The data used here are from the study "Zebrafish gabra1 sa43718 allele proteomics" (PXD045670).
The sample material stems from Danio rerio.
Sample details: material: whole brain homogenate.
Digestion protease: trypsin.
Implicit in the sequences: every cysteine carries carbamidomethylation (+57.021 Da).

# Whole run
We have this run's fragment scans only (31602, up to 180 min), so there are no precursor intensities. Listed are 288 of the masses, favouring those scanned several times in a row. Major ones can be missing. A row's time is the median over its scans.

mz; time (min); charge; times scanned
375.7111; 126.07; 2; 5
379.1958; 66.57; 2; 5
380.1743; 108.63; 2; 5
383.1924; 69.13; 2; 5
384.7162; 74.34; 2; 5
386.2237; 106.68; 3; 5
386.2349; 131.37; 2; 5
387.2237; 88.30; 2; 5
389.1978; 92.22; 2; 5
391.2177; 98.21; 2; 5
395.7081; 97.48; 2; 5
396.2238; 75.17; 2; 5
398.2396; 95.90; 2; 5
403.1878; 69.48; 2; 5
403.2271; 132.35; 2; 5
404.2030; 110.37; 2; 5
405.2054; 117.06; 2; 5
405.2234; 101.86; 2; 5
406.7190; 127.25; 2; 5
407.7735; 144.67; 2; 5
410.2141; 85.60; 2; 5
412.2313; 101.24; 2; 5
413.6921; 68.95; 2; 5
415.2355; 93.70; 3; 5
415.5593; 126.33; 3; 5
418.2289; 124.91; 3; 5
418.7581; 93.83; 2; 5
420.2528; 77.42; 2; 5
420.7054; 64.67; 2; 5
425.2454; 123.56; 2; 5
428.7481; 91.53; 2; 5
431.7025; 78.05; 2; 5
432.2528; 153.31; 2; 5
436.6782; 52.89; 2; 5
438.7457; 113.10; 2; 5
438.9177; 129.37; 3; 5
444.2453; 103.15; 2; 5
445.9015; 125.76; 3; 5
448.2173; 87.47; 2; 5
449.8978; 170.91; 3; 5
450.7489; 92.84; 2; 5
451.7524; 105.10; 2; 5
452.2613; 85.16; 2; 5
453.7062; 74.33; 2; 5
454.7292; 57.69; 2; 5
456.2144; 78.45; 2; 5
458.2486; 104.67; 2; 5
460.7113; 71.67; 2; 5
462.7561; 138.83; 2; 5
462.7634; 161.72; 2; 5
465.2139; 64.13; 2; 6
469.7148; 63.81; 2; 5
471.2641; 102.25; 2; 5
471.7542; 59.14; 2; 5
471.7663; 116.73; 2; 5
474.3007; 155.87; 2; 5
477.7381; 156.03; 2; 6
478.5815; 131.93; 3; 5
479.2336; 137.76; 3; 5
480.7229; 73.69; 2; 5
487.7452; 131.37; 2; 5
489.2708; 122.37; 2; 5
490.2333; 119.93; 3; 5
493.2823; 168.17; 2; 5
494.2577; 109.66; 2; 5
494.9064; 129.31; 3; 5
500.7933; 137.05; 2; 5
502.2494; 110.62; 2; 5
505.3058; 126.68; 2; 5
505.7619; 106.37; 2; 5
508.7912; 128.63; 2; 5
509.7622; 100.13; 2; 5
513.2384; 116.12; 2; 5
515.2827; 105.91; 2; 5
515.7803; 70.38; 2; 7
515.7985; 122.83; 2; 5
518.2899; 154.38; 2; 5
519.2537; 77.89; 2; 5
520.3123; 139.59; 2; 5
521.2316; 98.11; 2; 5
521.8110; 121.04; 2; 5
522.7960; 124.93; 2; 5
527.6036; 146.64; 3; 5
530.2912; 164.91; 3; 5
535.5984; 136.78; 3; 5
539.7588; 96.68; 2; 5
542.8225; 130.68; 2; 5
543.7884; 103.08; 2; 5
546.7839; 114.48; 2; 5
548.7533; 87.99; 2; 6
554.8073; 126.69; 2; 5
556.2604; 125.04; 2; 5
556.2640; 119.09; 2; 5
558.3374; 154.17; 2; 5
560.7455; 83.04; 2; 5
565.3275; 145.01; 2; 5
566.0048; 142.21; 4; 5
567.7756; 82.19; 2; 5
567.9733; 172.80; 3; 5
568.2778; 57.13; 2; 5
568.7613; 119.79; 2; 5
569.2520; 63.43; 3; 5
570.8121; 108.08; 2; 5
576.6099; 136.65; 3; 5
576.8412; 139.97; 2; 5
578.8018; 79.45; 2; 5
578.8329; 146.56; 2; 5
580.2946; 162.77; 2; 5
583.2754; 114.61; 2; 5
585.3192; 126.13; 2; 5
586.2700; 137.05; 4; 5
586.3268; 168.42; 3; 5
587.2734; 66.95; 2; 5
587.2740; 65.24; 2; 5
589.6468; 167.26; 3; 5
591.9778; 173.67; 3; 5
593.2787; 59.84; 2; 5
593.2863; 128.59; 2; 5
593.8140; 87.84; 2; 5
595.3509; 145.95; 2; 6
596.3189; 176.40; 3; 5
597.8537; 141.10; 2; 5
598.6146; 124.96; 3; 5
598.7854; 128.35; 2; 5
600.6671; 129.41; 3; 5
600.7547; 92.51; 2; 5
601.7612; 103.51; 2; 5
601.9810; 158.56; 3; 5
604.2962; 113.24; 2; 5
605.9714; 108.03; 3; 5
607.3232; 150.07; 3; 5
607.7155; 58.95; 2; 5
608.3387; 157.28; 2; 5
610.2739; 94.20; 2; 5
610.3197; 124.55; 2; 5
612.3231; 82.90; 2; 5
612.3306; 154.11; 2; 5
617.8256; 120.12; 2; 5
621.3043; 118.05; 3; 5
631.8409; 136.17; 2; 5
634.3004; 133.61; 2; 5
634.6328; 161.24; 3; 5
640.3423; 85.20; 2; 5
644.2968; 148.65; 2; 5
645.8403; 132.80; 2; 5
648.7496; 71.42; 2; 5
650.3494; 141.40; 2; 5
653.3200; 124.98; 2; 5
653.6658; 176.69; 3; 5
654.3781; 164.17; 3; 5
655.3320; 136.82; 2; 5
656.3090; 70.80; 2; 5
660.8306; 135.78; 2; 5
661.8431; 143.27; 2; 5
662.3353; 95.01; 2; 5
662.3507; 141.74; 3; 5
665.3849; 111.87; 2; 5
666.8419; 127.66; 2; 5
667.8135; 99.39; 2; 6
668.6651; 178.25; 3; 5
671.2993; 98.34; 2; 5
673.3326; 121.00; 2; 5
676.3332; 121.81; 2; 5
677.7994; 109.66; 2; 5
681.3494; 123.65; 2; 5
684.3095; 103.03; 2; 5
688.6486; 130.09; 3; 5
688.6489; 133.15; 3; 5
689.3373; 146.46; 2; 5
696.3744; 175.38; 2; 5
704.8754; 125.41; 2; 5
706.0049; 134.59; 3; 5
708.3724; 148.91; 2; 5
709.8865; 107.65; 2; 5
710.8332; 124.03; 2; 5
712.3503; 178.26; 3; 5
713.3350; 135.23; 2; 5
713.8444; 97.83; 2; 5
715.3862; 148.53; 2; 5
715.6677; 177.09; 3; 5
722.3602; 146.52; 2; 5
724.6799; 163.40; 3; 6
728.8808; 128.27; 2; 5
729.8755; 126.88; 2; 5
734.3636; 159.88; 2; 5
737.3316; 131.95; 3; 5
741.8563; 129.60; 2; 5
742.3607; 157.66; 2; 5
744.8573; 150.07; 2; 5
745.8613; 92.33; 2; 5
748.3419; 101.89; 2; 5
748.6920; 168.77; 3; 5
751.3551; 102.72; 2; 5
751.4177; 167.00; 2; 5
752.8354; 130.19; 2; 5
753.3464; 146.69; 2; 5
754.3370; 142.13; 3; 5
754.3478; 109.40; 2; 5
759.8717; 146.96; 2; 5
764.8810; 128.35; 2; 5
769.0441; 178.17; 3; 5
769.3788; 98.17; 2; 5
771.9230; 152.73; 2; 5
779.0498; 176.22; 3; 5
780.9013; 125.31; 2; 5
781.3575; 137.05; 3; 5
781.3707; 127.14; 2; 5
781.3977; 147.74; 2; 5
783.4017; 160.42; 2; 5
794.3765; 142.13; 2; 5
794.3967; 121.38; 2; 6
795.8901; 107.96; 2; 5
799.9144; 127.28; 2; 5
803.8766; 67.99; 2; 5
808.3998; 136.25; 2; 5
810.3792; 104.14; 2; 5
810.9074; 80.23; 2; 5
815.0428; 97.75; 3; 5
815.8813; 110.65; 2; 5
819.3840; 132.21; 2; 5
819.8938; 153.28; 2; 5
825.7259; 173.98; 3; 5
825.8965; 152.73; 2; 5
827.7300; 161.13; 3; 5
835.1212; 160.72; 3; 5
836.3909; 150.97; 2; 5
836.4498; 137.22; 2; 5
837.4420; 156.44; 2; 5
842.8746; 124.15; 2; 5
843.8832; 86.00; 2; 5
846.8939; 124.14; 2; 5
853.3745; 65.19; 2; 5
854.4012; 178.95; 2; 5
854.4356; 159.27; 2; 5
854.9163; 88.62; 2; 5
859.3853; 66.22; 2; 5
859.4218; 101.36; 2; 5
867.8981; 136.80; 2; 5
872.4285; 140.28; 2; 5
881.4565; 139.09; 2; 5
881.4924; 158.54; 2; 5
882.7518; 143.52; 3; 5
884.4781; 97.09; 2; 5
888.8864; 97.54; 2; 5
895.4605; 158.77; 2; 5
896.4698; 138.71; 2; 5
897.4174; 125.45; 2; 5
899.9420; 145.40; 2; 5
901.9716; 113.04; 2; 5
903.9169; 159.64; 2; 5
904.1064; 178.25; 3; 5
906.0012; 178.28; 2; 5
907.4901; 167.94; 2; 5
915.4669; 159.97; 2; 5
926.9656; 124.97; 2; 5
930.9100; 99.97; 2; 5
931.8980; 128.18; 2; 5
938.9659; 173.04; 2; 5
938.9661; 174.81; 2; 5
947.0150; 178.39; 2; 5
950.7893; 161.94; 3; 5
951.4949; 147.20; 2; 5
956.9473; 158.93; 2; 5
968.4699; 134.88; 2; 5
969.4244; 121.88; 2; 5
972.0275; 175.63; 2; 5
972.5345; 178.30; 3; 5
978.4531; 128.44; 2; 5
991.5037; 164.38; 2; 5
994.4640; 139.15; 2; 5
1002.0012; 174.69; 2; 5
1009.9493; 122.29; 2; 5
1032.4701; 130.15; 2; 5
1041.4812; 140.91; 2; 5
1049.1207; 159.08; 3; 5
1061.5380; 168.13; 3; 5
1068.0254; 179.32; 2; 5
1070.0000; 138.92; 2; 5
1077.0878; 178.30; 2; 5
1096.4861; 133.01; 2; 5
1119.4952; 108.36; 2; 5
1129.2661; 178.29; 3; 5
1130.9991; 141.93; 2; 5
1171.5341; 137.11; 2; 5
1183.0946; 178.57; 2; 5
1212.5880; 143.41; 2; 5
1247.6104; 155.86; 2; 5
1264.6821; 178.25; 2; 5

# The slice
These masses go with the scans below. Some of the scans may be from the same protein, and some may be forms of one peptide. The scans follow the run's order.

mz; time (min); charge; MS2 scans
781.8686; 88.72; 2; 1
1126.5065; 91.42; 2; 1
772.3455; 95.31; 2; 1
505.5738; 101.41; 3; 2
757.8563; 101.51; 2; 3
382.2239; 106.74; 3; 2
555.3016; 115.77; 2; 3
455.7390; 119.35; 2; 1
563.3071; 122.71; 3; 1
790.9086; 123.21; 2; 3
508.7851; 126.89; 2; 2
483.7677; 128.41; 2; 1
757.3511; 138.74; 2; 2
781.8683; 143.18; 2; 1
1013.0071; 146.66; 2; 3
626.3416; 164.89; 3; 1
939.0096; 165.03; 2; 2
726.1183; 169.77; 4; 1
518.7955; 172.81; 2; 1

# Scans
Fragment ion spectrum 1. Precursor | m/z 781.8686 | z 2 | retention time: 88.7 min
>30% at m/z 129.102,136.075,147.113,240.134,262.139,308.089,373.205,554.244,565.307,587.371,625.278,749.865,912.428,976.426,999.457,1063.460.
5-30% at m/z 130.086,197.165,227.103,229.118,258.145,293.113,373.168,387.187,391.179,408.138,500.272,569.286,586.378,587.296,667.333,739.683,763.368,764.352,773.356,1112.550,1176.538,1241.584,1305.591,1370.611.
Hits:
1) KEELSPTEM[Oxidation]EPEK (99%)
Protein: SAP domain-containing ribonucleoprotein isoform X1 (sarnp, A0AC58GQG8)
Peak assignments: 129.102 = y1-18, 976.426 = y8, 1063.460 = y9, 373.205 = y3, 912.428 = y8-64, 749.865 = prec-64(2+), 147.113 = y1, 999.457 = y9-64, 240.134 = b2-18, 258.145 = b2, 587.296 = b5, 1176.538 = y10, 1305.591 = y11, 1241.584 = y11-64, 667.333 = b6-17, 500.272 = b4, 773.356 = prec-17(2+), 387.187 = b3, 1112.550 = y10-64, 130.086 = y1-17, 569.286 = b5-18

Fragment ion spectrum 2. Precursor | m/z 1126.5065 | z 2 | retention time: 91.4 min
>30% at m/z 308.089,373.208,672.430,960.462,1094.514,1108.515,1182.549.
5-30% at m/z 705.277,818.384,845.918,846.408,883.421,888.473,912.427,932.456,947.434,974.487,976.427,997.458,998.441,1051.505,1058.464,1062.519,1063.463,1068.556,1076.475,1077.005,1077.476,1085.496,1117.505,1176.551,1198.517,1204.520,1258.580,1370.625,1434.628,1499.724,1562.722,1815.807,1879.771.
Against scan 1, the neutral mass is about 689.28 Da heavier. Recurring here: that scan's y3, y8, y9 and y10. Moved by the same mass: scan 1's b2 to 947.434 (b8 here), b3 to 1076.475 (b9 here).
Hits:
1) EESTDKKEELSPTEM[Oxidation]EPEK (99%)
Protein: SAP domain-containing ribonucleoprotein isoform X1 (sarnp, A0AC58GQG8)
Peak assignments: 1094.514 = prec-64(2+), 373.208 = y3, 1117.505 = prec-18(2+), 1063.463 = y9, 845.918 = y14(2+), 976.427 = y8, 912.427 = y8-64, 818.384 = b7, 947.434 = b8, 1258.580 = b11-18, 1562.722 = y13, 1370.625 = y12-64, 1077.476 = b9+i, 1434.628 = y12, 1076.475 = b9, 997.458 = y17(2+), 1176.551 = y10, 1058.464 = b9-18, 1815.807 = b16-64

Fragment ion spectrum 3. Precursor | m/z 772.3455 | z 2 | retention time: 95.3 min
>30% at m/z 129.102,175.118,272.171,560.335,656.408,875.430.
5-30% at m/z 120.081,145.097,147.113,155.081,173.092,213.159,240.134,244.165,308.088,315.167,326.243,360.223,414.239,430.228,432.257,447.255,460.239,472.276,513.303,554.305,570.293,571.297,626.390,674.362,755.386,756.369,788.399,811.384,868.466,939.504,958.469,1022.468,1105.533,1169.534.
Hits:
1) ATSDFM[Oxidation]SNNQSAVR (99%)
Protein: Transporter (slc6a5, Q5W8I5)
Peak assignments: 875.430 = y8, 175.118 = y1, 1022.468 = y9, 958.469 = y9-64, 120.081 = imm F, 432.257 = y4, 173.092 = b2, 674.362 = y6, 788.399 = y7, 1105.533 = y10-64, 145.097 = a2, 1169.534 = y10, 155.081 = b2-18

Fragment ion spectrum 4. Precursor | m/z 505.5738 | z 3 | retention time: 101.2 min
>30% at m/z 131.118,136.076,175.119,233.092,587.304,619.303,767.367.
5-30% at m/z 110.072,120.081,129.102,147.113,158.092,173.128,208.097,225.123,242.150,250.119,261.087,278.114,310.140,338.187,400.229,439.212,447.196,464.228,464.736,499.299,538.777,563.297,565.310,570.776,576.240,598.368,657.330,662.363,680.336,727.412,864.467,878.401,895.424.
Hits:
1) YNPPDHEVVAM[Oxidation]AR (99%)
Protein: Bromodomain-containing protein 3a isoform X1 (brd3a, A0AC58I827)
Peak assignments: 136.076 = imm Y, 587.304 = y11-64(2+), 619.303 = y11(2+), 175.119 = y1, 110.072 = imm H, 570.776 = y10(2+), 278.114 = b2, 563.297 = y5, 538.777 = y10-64(2+), 261.087 = b2-17, 464.228 = y4, 598.368 = y6-64, 662.363 = y6, 499.299 = y5-64, 464.736 = y8(2+), 727.412 = y7-64, 250.119 = a2, 576.240 = PPDHE internal, 447.196 = PPDH internal, 310.140 = PPD internal, 864.467 = y8-64, 158.092 = y1-17, 400.229 = y4-64
Likely co-fragmented peptide: LQSDNLYR/2 at m/z 504.76, with 242.150 = b2, 565.310 = y4, 680.336 = y5, 767.367 = y6, 895.424 = y7

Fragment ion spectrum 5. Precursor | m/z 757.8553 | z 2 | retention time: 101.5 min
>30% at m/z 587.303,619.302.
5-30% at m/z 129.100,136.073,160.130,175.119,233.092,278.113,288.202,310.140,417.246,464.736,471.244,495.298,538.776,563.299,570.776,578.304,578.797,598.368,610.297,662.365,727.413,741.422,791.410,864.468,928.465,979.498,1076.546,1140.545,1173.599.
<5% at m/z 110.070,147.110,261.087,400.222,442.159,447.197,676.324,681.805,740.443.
The same neutral mass as scan 4, at another charge and at about the same time. The peaks in common include scan 4's b2, y1, y5, y6, y8(2+), y10(2+) and y11(2+).
Hits:
1) YNPPDHEVVAM[Oxidation]AR (99%)
Protein: Bromodomain-containing protein 3a isoform X1 (brd3a, A0AC58I827)
Peak assignments: 619.302 = y11(2+), 587.303 = y11-64(2+), 278.113 = b2, 136.073 = imm Y, 1076.546 = y10-64, 175.119 = y1, 310.140 = PPD internal, 570.776 = y10(2+), 1140.545 = y10, 610.297 = y11-18(2+), 538.776 = y10-64(2+), 1173.599 = y11-64, 864.468 = y8-64, 928.465 = y8, 791.410 = y7, 662.365 = y6, 727.413 = y7-64, 598.368 = y6-64, 563.299 = y5, 979.498 = y9-64, 464.736 = y8(2+), 261.087 = b2-17, 447.197 = y4-17, 110.070 = imm H, 676.324 = y12(2+)

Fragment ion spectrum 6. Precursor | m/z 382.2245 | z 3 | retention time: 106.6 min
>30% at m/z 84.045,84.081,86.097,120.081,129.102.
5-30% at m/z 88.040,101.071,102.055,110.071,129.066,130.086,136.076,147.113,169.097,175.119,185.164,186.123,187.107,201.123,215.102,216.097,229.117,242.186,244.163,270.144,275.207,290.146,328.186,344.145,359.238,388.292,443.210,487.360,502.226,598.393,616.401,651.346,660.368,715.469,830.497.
Hits:
1) TNVDVEVLKK (99%)
Protein: SAP domain-containing ribonucleoprotein isoform X1 (sarnp, A0AC58GQG8)
Peak assignments: 86.097 = imm L/I, 129.102 = y1-18, 84.081 = imm K-17, 84.045 = imm E-18, 102.055 = imm E, 216.097 = b2, 147.113 = y1, 275.207 = y2, 616.401 = y5, 130.086 = y1-17, 487.360 = y4, 830.497 = y7, 388.292 = y3, 715.469 = y6, 344.145 = DVE internal, 598.393 = y5-18, 443.210 = VDVE internal, 328.186 = VEV internal, 88.040 = imm D

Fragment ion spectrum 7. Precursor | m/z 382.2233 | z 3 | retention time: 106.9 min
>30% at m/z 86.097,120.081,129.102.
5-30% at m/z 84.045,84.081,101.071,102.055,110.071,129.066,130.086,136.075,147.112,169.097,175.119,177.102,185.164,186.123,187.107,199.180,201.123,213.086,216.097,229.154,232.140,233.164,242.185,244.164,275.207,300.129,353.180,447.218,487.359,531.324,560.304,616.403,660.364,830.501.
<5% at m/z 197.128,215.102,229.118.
The same precursor as scan 6 and at about the same time. Shared peaks include scan 6's b2, y1, y2, y4, y5 and y7.
Hits:
1) TNVDVEVLKK (99%)
Protein: SAP domain-containing ribonucleoprotein isoform X1 (sarnp, A0AC58GQG8)
Peak assignments: 86.097 = imm L/I, 129.102 = y1-18, 84.081 = imm K-17, 84.045 = imm E-18, 147.112 = y1, 102.055 = imm E, 130.086 = y1-17, 216.097 = b2, 616.403 = y5, 487.359 = y4, 275.207 = y2, 830.501 = y7

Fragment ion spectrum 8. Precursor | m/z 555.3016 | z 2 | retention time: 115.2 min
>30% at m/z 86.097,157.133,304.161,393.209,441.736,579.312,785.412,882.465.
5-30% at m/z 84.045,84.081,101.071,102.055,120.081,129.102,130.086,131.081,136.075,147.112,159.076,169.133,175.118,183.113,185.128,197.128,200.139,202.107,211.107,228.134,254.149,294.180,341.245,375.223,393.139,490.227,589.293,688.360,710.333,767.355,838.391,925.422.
Hits:
1) LNPPVVADER (99%)
Protein: SAP domain-containing ribonucleoprotein isoform X1 (sarnp, A0AC58GQG8)
Peak assignments: 441.736 = y8(2+), 86.097 = imm L/I, 304.161 = y2, 785.412 = y7, 882.465 = y8, 393.209 = y7(2+), 579.312 = PPVVAD internal, 589.293 = y5, 228.134 = b2, 688.360 = y6, 175.118 = y1, 197.128 = PV internal, 211.107 = b2-17, 169.133 = PV-28 internal, 294.180 = PPV internal, 490.227 = y4, 84.045 = imm E-18, 102.055 = imm E, 200.139 = a2
Likely co-fragmented peptide: ALSAGGYDVEK/2 at m/z 555.28, with 147.112 = y1, 185.128 = b2, 375.223 = y3, 710.333 = y6, 767.355 = y7, 838.391 = y8, 925.422 = y9

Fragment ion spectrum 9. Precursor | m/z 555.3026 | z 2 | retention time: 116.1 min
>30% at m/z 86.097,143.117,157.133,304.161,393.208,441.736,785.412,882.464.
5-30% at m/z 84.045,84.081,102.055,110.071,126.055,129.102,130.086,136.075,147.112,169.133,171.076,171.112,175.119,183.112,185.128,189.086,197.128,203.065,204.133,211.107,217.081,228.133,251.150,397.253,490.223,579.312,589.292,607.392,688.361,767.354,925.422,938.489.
The same precursor as scan 8. Shared peaks include scan 8's y2, y4, y5, y6, y7, y7(2+), y8 and y8(2+).
Hits:
1) LNPPVVADER (99%)
Protein: SAP domain-containing ribonucleoprotein isoform X1 (sarnp, A0AC58GQG8)
Peak assignments: 441.736 = y8(2+), 86.097 = imm L/I, 143.117 = VA-28 internal, 304.161 = y2, 785.412 = y7, 882.464 = y8, 393.208 = y7(2+), 579.312 = PPVVAD internal, 589.292 = y5, 228.133 = b2, 171.112 = VA internal, 197.128 = PV internal, 102.055 = imm E, 175.119 = y1, 211.107 = b2-17, 169.133 = PV-28 internal, 688.361 = y6, 490.223 = y4, 84.045 = imm E-18

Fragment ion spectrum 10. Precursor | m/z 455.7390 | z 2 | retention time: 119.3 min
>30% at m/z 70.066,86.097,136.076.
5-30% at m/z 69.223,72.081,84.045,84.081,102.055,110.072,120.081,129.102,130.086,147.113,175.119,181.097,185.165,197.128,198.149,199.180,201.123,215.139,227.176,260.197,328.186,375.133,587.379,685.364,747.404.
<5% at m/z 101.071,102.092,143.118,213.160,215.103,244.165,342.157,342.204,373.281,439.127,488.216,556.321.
Hits:
1) YCDVILK (99%)
Protein: Bromodomain-containing protein 3a isoform X1 (brd3a, A0AC58I827)
Peak assignments: 86.097 = imm L/I, 136.076 = imm Y, 72.081 = imm V, 199.180 = IL-28 internal, 129.102 = y1-18, 147.113 = y1, 375.133 = CDV internal, 84.081 = imm K-17, 260.197 = y2, 130.086 = y1-17, 185.165 = VI-28 internal, 747.404 = y6, 328.186 = DVI internal, 227.176 = IL internal, 587.379 = y5, 373.281 = y3, 439.127 = b3, 213.160 = VI internal, 215.103 = DV internal, 488.216 = CDVI internal

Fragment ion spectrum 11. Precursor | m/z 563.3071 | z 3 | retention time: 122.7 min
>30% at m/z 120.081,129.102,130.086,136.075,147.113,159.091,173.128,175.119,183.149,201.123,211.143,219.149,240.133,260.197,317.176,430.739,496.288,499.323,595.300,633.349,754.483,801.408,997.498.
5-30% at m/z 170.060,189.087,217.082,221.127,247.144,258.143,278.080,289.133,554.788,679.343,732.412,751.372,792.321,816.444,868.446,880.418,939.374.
Hits:
1) RLPEHVQVDDPAALK (99%)
Protein: Translation initiation factor eIF2B subunit delta (eif2b4, A0A8M2B7A1)
Peak assignments: 129.102 = y1-18, 595.300 = b10(2+), 147.113 = y1, 317.176 = b5(2+), 499.323 = y5, 130.086 = y1-17, 496.288 = b4, 633.349 = b5, 430.739 = b7(2+), 175.119 = b3-18(2+), 260.197 = y2, 240.133 = b4-17(2+), 679.343 = b12(2+), 732.412 = b6

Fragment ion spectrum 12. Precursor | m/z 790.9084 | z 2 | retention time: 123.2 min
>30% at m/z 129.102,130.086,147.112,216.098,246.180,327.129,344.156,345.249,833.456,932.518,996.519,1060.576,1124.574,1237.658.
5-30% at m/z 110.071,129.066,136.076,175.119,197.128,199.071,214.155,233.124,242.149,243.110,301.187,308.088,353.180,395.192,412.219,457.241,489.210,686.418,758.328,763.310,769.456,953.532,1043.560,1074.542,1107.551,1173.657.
Hits:
1) TNQLQYM[Oxidation]QNVVVK (99%)
Protein: Bromodomain-containing protein 3a isoform X1 (brd3a, A0AC58I827)
Peak assignments: 344.156 = b3, 216.098 = b2, 147.112 = y1, 996.519 = y8, 932.518 = y8-64, 129.102 = y1-18, 1124.574 = y9, 246.180 = y2, 345.249 = y3, 1237.658 = y10, 1060.576 = y9-64, 833.456 = y7, 130.086 = y1-17, 327.129 = b3-17, 457.241 = b4, 136.076 = imm Y, 686.418 = y6, 1107.551 = y9-17, 1173.657 = y10-64, 769.456 = y7-64, 243.110 = NQ internal, 242.149 = QL internal, 199.071 = b2-17, 489.210 = M[Oxidation]QNV internal, 214.155 = QL-28 internal

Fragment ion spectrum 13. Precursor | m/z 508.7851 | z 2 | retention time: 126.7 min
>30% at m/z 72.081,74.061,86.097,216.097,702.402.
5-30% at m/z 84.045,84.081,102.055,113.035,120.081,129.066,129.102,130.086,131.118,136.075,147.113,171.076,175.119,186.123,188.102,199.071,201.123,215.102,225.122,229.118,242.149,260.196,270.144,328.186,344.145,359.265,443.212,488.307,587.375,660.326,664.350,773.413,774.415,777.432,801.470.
Against scan 7, the neutral mass is about 128.09 Da lighter. The peaks in common include scan 7's b2 and y1. Shifted by that mass: scan 7's y4 to 359.265 (y3 here), y5 to 488.307 (y4 here), y7 to 702.402 (y6 here).
Hits:
1) TNVDVEVLK (99%)
Protein: SAP domain-containing ribonucleoprotein isoform X1 (sarnp, A0AC58GQG8)
Peak assignments: 86.097 = imm L/I, 216.097 = b2, 74.061 = a1, 702.402 = y6, 72.081 = imm V, 443.212 = VDVE internal, 147.113 = y1, 587.375 = y5, 260.196 = y2, 801.470 = y7, 129.102 = y1-18, 344.145 = DVE internal, 84.045 = imm E-18, 84.081 = imm K-17, 359.265 = y3, 229.118 = VE internal, 199.071 = b2-17, 488.307 = y4, 328.186 = VEV internal, 130.086 = y1-17, 188.102 = a2, 215.102 = VD internal, 201.123 = VE-28 internal, 102.055 = imm E

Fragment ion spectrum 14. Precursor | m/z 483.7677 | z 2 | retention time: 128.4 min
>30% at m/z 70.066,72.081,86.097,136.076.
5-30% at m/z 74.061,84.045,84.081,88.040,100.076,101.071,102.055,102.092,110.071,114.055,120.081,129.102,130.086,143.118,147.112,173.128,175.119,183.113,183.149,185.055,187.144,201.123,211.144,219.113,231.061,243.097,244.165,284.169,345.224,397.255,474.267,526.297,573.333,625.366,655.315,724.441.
Hits:
1) [Acetyl]-AEVVELHK (99%)
Protein: SAP domain-containing ribonucleoprotein isoform X1 (sarnp, A0AC58GQG8)
Peak assignments: 86.097 = imm L/I, 72.081 = imm V, 102.055 = imm E, 110.071 = imm H, 129.102 = y1-18, 147.112 = y1, 84.045 = imm E-18, 84.081 = imm K-17, 114.055 = b1, 243.097 = b2, 625.366 = y5, 130.086 = y1-17, 284.169 = y2, 397.255 = y3, 526.297 = y4, 724.441 = y6

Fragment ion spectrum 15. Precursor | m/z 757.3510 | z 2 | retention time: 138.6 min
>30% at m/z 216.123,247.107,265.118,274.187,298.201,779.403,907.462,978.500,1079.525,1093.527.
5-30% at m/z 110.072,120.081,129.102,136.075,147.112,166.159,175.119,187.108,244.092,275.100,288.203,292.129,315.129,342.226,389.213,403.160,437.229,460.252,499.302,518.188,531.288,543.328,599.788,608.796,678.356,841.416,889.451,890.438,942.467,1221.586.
Hits:
1) EYQDAQTFAADVR (99%)
Protein: Bromodomain-containing protein 3a isoform X1 (brd3a, A0AC58I827)
Peak assignments: 274.187 = y2, 779.403 = y7, 1093.527 = y10, 907.462 = y8, 978.500 = y9, 265.118 = a2, 678.356 = y6, 518.188 = b4-18, 403.160 = b3-18, 175.119 = y1, 531.288 = y5, 275.100 = b2-18, 136.075 = imm Y, 244.092 = QD internal, 1221.586 = y11, 890.438 = y8-17, 292.129 = YQ internal, 460.252 = y4, 389.213 = y3, 315.129 = QDA internal, 889.451 = y8-18, 120.081 = imm F

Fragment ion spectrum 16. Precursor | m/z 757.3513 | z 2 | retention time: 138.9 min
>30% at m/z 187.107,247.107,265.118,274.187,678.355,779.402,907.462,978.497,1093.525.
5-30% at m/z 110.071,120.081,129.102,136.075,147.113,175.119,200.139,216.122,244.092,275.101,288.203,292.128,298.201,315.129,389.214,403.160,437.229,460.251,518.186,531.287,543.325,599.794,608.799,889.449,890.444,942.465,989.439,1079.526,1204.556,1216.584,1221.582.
The same precursor as scan 15 and at about the same time. Recurring here: that scan's y4, y5, y6, y7, y8, y9, y10 and y11.
Hits:
1) EYQDAQTFAADVR (99%)
Protein: Bromodomain-containing protein 3a isoform X1 (brd3a, A0AC58I827)
Peak assignments: 274.187 = y2, 779.402 = y7, 1093.525 = y10, 907.462 = y8, 678.355 = y6, 265.118 = a2, 978.497 = y9, 531.287 = y5, 403.160 = b3-18, 518.186 = b4-18, 175.119 = y1, 275.101 = b2-18, 136.075 = imm Y, 244.092 = QD internal, 460.251 = y4, 1221.582 = y11, 389.214 = y3, 292.128 = YQ internal, 889.449 = y8-18, 315.129 = QDA internal, 1204.556 = y11-17, 120.081 = imm F

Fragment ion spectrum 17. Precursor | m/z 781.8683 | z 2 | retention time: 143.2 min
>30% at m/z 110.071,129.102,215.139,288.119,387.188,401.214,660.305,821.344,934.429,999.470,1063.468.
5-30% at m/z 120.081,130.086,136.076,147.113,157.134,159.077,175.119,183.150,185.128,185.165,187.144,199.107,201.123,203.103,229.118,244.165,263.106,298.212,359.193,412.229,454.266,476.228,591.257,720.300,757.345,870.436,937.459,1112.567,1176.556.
Same precursor as scan 1, but 54 min later. Recurring here: scan 1's b3, y1, y9 and y10.
Hits:
1) KEELSPTEM[Oxidation]EPEK (90%)
Protein: SAP domain-containing ribonucleoprotein isoform X1 (sarnp, A0AC58GQG8)
Peak assignments: 129.102 = y1-18, 1063.468 = y9, 387.188 = b3, 999.470 = y9-64, 147.113 = y1, 1176.556 = y10, 130.086 = y1-17, 359.193 = a3

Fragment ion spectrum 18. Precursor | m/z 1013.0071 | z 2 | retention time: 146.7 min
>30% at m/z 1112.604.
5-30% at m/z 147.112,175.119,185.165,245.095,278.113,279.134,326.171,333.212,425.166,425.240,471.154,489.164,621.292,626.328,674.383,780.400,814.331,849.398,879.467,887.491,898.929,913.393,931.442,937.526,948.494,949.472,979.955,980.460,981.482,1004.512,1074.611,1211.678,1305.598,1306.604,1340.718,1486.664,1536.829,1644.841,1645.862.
Hits:
1) M[Oxidation]PDEPVEVPGAGGVGGAGVVSK (90%)
Protein: Bromodomain-containing protein 3a isoform X1 (brd3a, A0AC58I827)
Peak assignments: 1112.604 = y14, 1536.829 = y18, 489.164 = b4, 913.393 = b8, 1211.678 = y15, 326.171 = EPV internal, 425.166 = b4-64, 849.398 = b8-64, 147.112 = y1, 887.491 = y11, 245.095 = b2, 1340.718 = y16, 471.154 = b4-18, 425.240 = PVEV internal, 674.383 = y8, 814.331 = b7, 333.212 = y3

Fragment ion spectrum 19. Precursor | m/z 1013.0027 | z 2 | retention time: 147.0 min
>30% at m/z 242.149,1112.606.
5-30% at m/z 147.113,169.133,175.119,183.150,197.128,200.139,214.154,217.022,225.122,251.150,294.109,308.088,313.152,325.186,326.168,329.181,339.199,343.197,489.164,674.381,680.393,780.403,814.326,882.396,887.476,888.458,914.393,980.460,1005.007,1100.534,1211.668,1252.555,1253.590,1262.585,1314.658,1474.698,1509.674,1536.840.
Same precursor as scan 18 and at about the same time. The peaks in common include that scan's b4, b7, y1, y8, y14, y15 and y18.
Hits:
1) M[Oxidation]PDEPVEVPGAGGVGGAGVVSK (90%)
Protein: Bromodomain-containing protein 3a isoform X1 (brd3a, A0AC58I827)
Peak assignments: 1112.606 = y14, 489.164 = b4, 1536.840 = y18, 343.197 = GVVS internal, 326.168 = EPV internal, 1211.668 = y15, 147.113 = y1, 1252.555 = b13, 325.186 = VPGA internal, 674.381 = y8, 814.326 = b7

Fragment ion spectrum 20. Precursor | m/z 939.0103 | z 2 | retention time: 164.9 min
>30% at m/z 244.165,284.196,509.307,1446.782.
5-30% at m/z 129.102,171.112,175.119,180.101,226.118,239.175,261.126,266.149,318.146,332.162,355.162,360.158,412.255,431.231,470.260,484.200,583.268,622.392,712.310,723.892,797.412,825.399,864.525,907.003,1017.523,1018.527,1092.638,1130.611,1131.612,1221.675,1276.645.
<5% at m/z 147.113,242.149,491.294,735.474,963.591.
Hits:
1) VALM[Oxidation]PQEEVELLPPAPK (99%)
Protein: Bromodomain-containing protein 3a isoform X1 (brd3a, A0AC58I827)
Peak assignments: 509.307 = y5, 1446.782 = y13, 284.196 = b3, 244.165 = y2, 431.231 = b4, 171.112 = b2, 723.892 = y13(2+), 266.149 = PPA internal, 484.200 = PQEE internal, 226.118 = PQ internal, 1221.675 = y11, 129.102 = y1-18, 622.392 = y6, 261.126 = LM[Oxidation] internal, 907.003 = prec-64(2+), 864.525 = y8, 797.412 = y14(2+), 412.255 = y4, 332.162 = ALM[Oxidation] internal, 583.268 = PQEEV internal, 712.310 = PQEEVE internal, 1092.638 = y10, 355.162 = PQE internal, 963.591 = y9, 735.474 = y7, 147.113 = y1

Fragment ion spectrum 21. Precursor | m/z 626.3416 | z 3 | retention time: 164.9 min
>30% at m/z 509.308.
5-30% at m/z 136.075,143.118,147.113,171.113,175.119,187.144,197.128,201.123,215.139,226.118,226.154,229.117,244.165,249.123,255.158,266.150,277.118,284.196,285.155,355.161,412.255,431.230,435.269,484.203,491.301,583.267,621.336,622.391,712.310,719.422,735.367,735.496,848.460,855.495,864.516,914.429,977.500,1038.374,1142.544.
Same neutral mass as scan 20, in a different charge state and at about the same time. Recurring here: scan 20's b3, b4, y1, y2, y4, y5, y6 and y8.
Hits:
1) VALM[Oxidation]PQEEVELLPPAPK (99%)
Protein: Bromodomain-containing protein 3a isoform X1 (brd3a, A0AC58I827)
Peak assignments: 509.308 = y5, 201.123 = EV-28 internal, 244.165 = y2, 266.150 = PPA internal, 622.391 = y6, 484.203 = PQEE internal, 412.255 = y4, 914.429 = b8, 431.230 = b4, 229.117 = EV internal, 864.516 = y8, 284.196 = b3, 355.161 = PQE internal, 712.310 = PQEEVE internal, 147.113 = y1, 226.118 = PQ internal, 1142.544 = b10, 171.113 = b2, 143.118 = a2, 255.158 = y5(2+), 226.154 = y2-18
Likely co-fragmented peptide: FEELNADLFR/2 at m/z 627.31, with 175.119 = y1, 277.118 = b2, 435.269 = y3, 621.336 = y5, 848.460 = y7, 977.500 = y8

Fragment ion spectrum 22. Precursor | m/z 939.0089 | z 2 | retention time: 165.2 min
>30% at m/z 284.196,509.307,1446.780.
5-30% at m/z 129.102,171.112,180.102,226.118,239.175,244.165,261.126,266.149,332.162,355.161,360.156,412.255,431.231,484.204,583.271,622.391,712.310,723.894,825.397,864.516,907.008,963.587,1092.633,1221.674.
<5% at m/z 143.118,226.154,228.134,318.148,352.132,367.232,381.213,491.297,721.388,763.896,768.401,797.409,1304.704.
The same neutral mass as scan 21, in a different charge state and at about the same time. Shared peaks include scan 21's b2, b3, b4, y2, y4, y5, y6 and y8.
Hits:
1) VALM[Oxidation]PQEEVELLPPAPK (99%)
Protein: Bromodomain-containing protein 3a isoform X1 (brd3a, A0AC58I827)
Peak assignments: 509.307 = y5, 1446.780 = y13, 284.196 = b3, 171.112 = b2, 244.165 = y2, 431.231 = b4, 484.204 = PQEE internal, 266.149 = PPA internal, 261.126 = LM[Oxidation] internal, 723.894 = y13(2+), 226.118 = PQ internal, 622.391 = y6, 1221.674 = y11, 355.161 = PQE internal, 907.008 = prec-64(2+), 1092.633 = y10, 583.271 = PQEEV internal, 332.162 = ALM[Oxidation] internal, 412.255 = y4, 712.310 = PQEEVE internal, 129.102 = y1-18, 963.587 = y9, 864.516 = y8, 721.388 = b7-64, 143.118 = a2, 797.409 = y14(2+), 226.154 = y2-18, 1304.704 = b12-64, 367.232 = b4-64

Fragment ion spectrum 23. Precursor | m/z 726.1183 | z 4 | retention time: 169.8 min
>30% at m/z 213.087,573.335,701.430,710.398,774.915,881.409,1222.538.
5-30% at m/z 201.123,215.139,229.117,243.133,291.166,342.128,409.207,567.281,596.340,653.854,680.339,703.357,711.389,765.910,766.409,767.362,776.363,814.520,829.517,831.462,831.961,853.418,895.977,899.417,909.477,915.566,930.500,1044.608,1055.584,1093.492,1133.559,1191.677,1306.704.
Hits:
1) EPSLRDSNPDEIEIDFETLKPSTLR (99%)
Protein: Bromodomain-containing protein 3a isoform X1 (brd3a, A0AC58I827)
Peak assignments: 881.409 = b8-18, 573.335 = y5, 774.915 = y13(2+), 213.087 = PD internal, 701.430 = y6, 710.398 = y12(2+), 1222.538 = b11-18, 201.123 = SL internal, 342.128 = PDE internal, 1044.608 = y9, 215.139 = TL internal, 915.566 = y8, 1093.492 = b10-18, 653.854 = y11(2+), 1306.704 = y11, 596.340 = y10(2+), 243.133 = EI internal, 814.520 = y7, 831.961 = y14(2+)+i, 899.417 = b8, 767.362 = b7-18, 1191.677 = y10, 229.117 = ID internal, 831.462 = y14(2+), 680.339 = b6-18, 766.409 = y13-17(2+), 765.910 = y13-18(2+), 409.207 = b4-18, 895.977 = y15(2+)

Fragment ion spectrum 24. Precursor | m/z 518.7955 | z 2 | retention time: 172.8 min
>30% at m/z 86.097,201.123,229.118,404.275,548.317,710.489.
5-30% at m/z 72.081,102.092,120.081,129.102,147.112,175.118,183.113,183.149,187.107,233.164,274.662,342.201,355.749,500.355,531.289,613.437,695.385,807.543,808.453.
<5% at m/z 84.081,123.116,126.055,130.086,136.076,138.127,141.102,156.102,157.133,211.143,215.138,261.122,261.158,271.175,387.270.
Hits:
1) DILFPYIR (98%)
Protein: Enolase-phosphatase E1 (enoph1, Q6GMI7)
Peak assignments: 201.123 = a2, 86.097 = imm L/I, 548.317 = y4, 229.118 = b2, 695.385 = y5, 120.081 = imm F, 175.118 = y1, 274.662 = y4(2+), 233.164 = LF-28 internal, 342.201 = b3, 531.289 = y4-17, 261.122 = PY internal, 136.076 = imm Y, 271.175 = y2-17, 261.158 = LF internal

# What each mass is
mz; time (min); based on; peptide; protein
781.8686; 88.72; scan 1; KEELSPTEM[Oxidation]EPEK; sarnp
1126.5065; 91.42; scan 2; EESTDKKEELSPTEM[Oxidation]EPEK; sarnp
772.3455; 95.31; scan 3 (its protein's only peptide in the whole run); ATSDFM[Oxidation]SNNQSAVR; slc6a5 (rests on one peptide)
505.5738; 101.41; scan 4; YNPPDHEVVAM[Oxidation]AR; brd3a
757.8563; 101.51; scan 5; YNPPDHEVVAM[Oxidation]AR; brd3a
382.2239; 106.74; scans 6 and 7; TNVDVEVLKK; sarnp
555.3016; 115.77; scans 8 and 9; LNPPVVADER; sarnp
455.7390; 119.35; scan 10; YCDVILK; brd3a
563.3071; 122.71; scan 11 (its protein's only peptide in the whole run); RLPEHVQVDDPAALK; eif2b4 (rests on one peptide)
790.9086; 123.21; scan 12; TNQLQYM[Oxidation]QNVVVK; brd3a
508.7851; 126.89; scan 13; TNVDVEVLK; sarnp
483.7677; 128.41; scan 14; [Acetyl]-AEVVELHK; sarnp
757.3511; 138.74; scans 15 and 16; EYQDAQTFAADVR; brd3a
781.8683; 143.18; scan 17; KEELSPTEM[Oxidation]EPEK; sarnp
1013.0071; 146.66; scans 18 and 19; M[Oxidation]PDEPVEVPGAGGVGGAGVVSK; brd3a
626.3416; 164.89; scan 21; VALM[Oxidation]PQEEVELLPPAPK; brd3a
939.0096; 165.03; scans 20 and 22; VALM[Oxidation]PQEEVELLPPAPK; brd3a
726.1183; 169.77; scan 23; EPSLRDSNPDEIEIDFETLKPSTLR; brd3a
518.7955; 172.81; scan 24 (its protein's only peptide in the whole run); DILFPYIR; enoph1 (rests on one peptide)

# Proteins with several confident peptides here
- Scans 1, 2, 6, 7, 8, 9, 13, 14 and 17: 6 peptides of SAP domain-containing ribonucleoprotein isoform X1 (sarnp, A0AC58GQG8). These scans cover residues 57-64, 120-138, 143-152 and 192-201 of its 259 residues.
- Scans 4, 5, 10, 12, 15, 16, 18, 19, 20, 21, 22 and 23: 7 peptides of Bromodomain-containing protein 3a isoform X1 (brd3a, A0AC58I827). These scans cover residues 32-44, 133-149, 298-304, 353-365, 374-386, 399-420 and 606-630 of its 683 residues.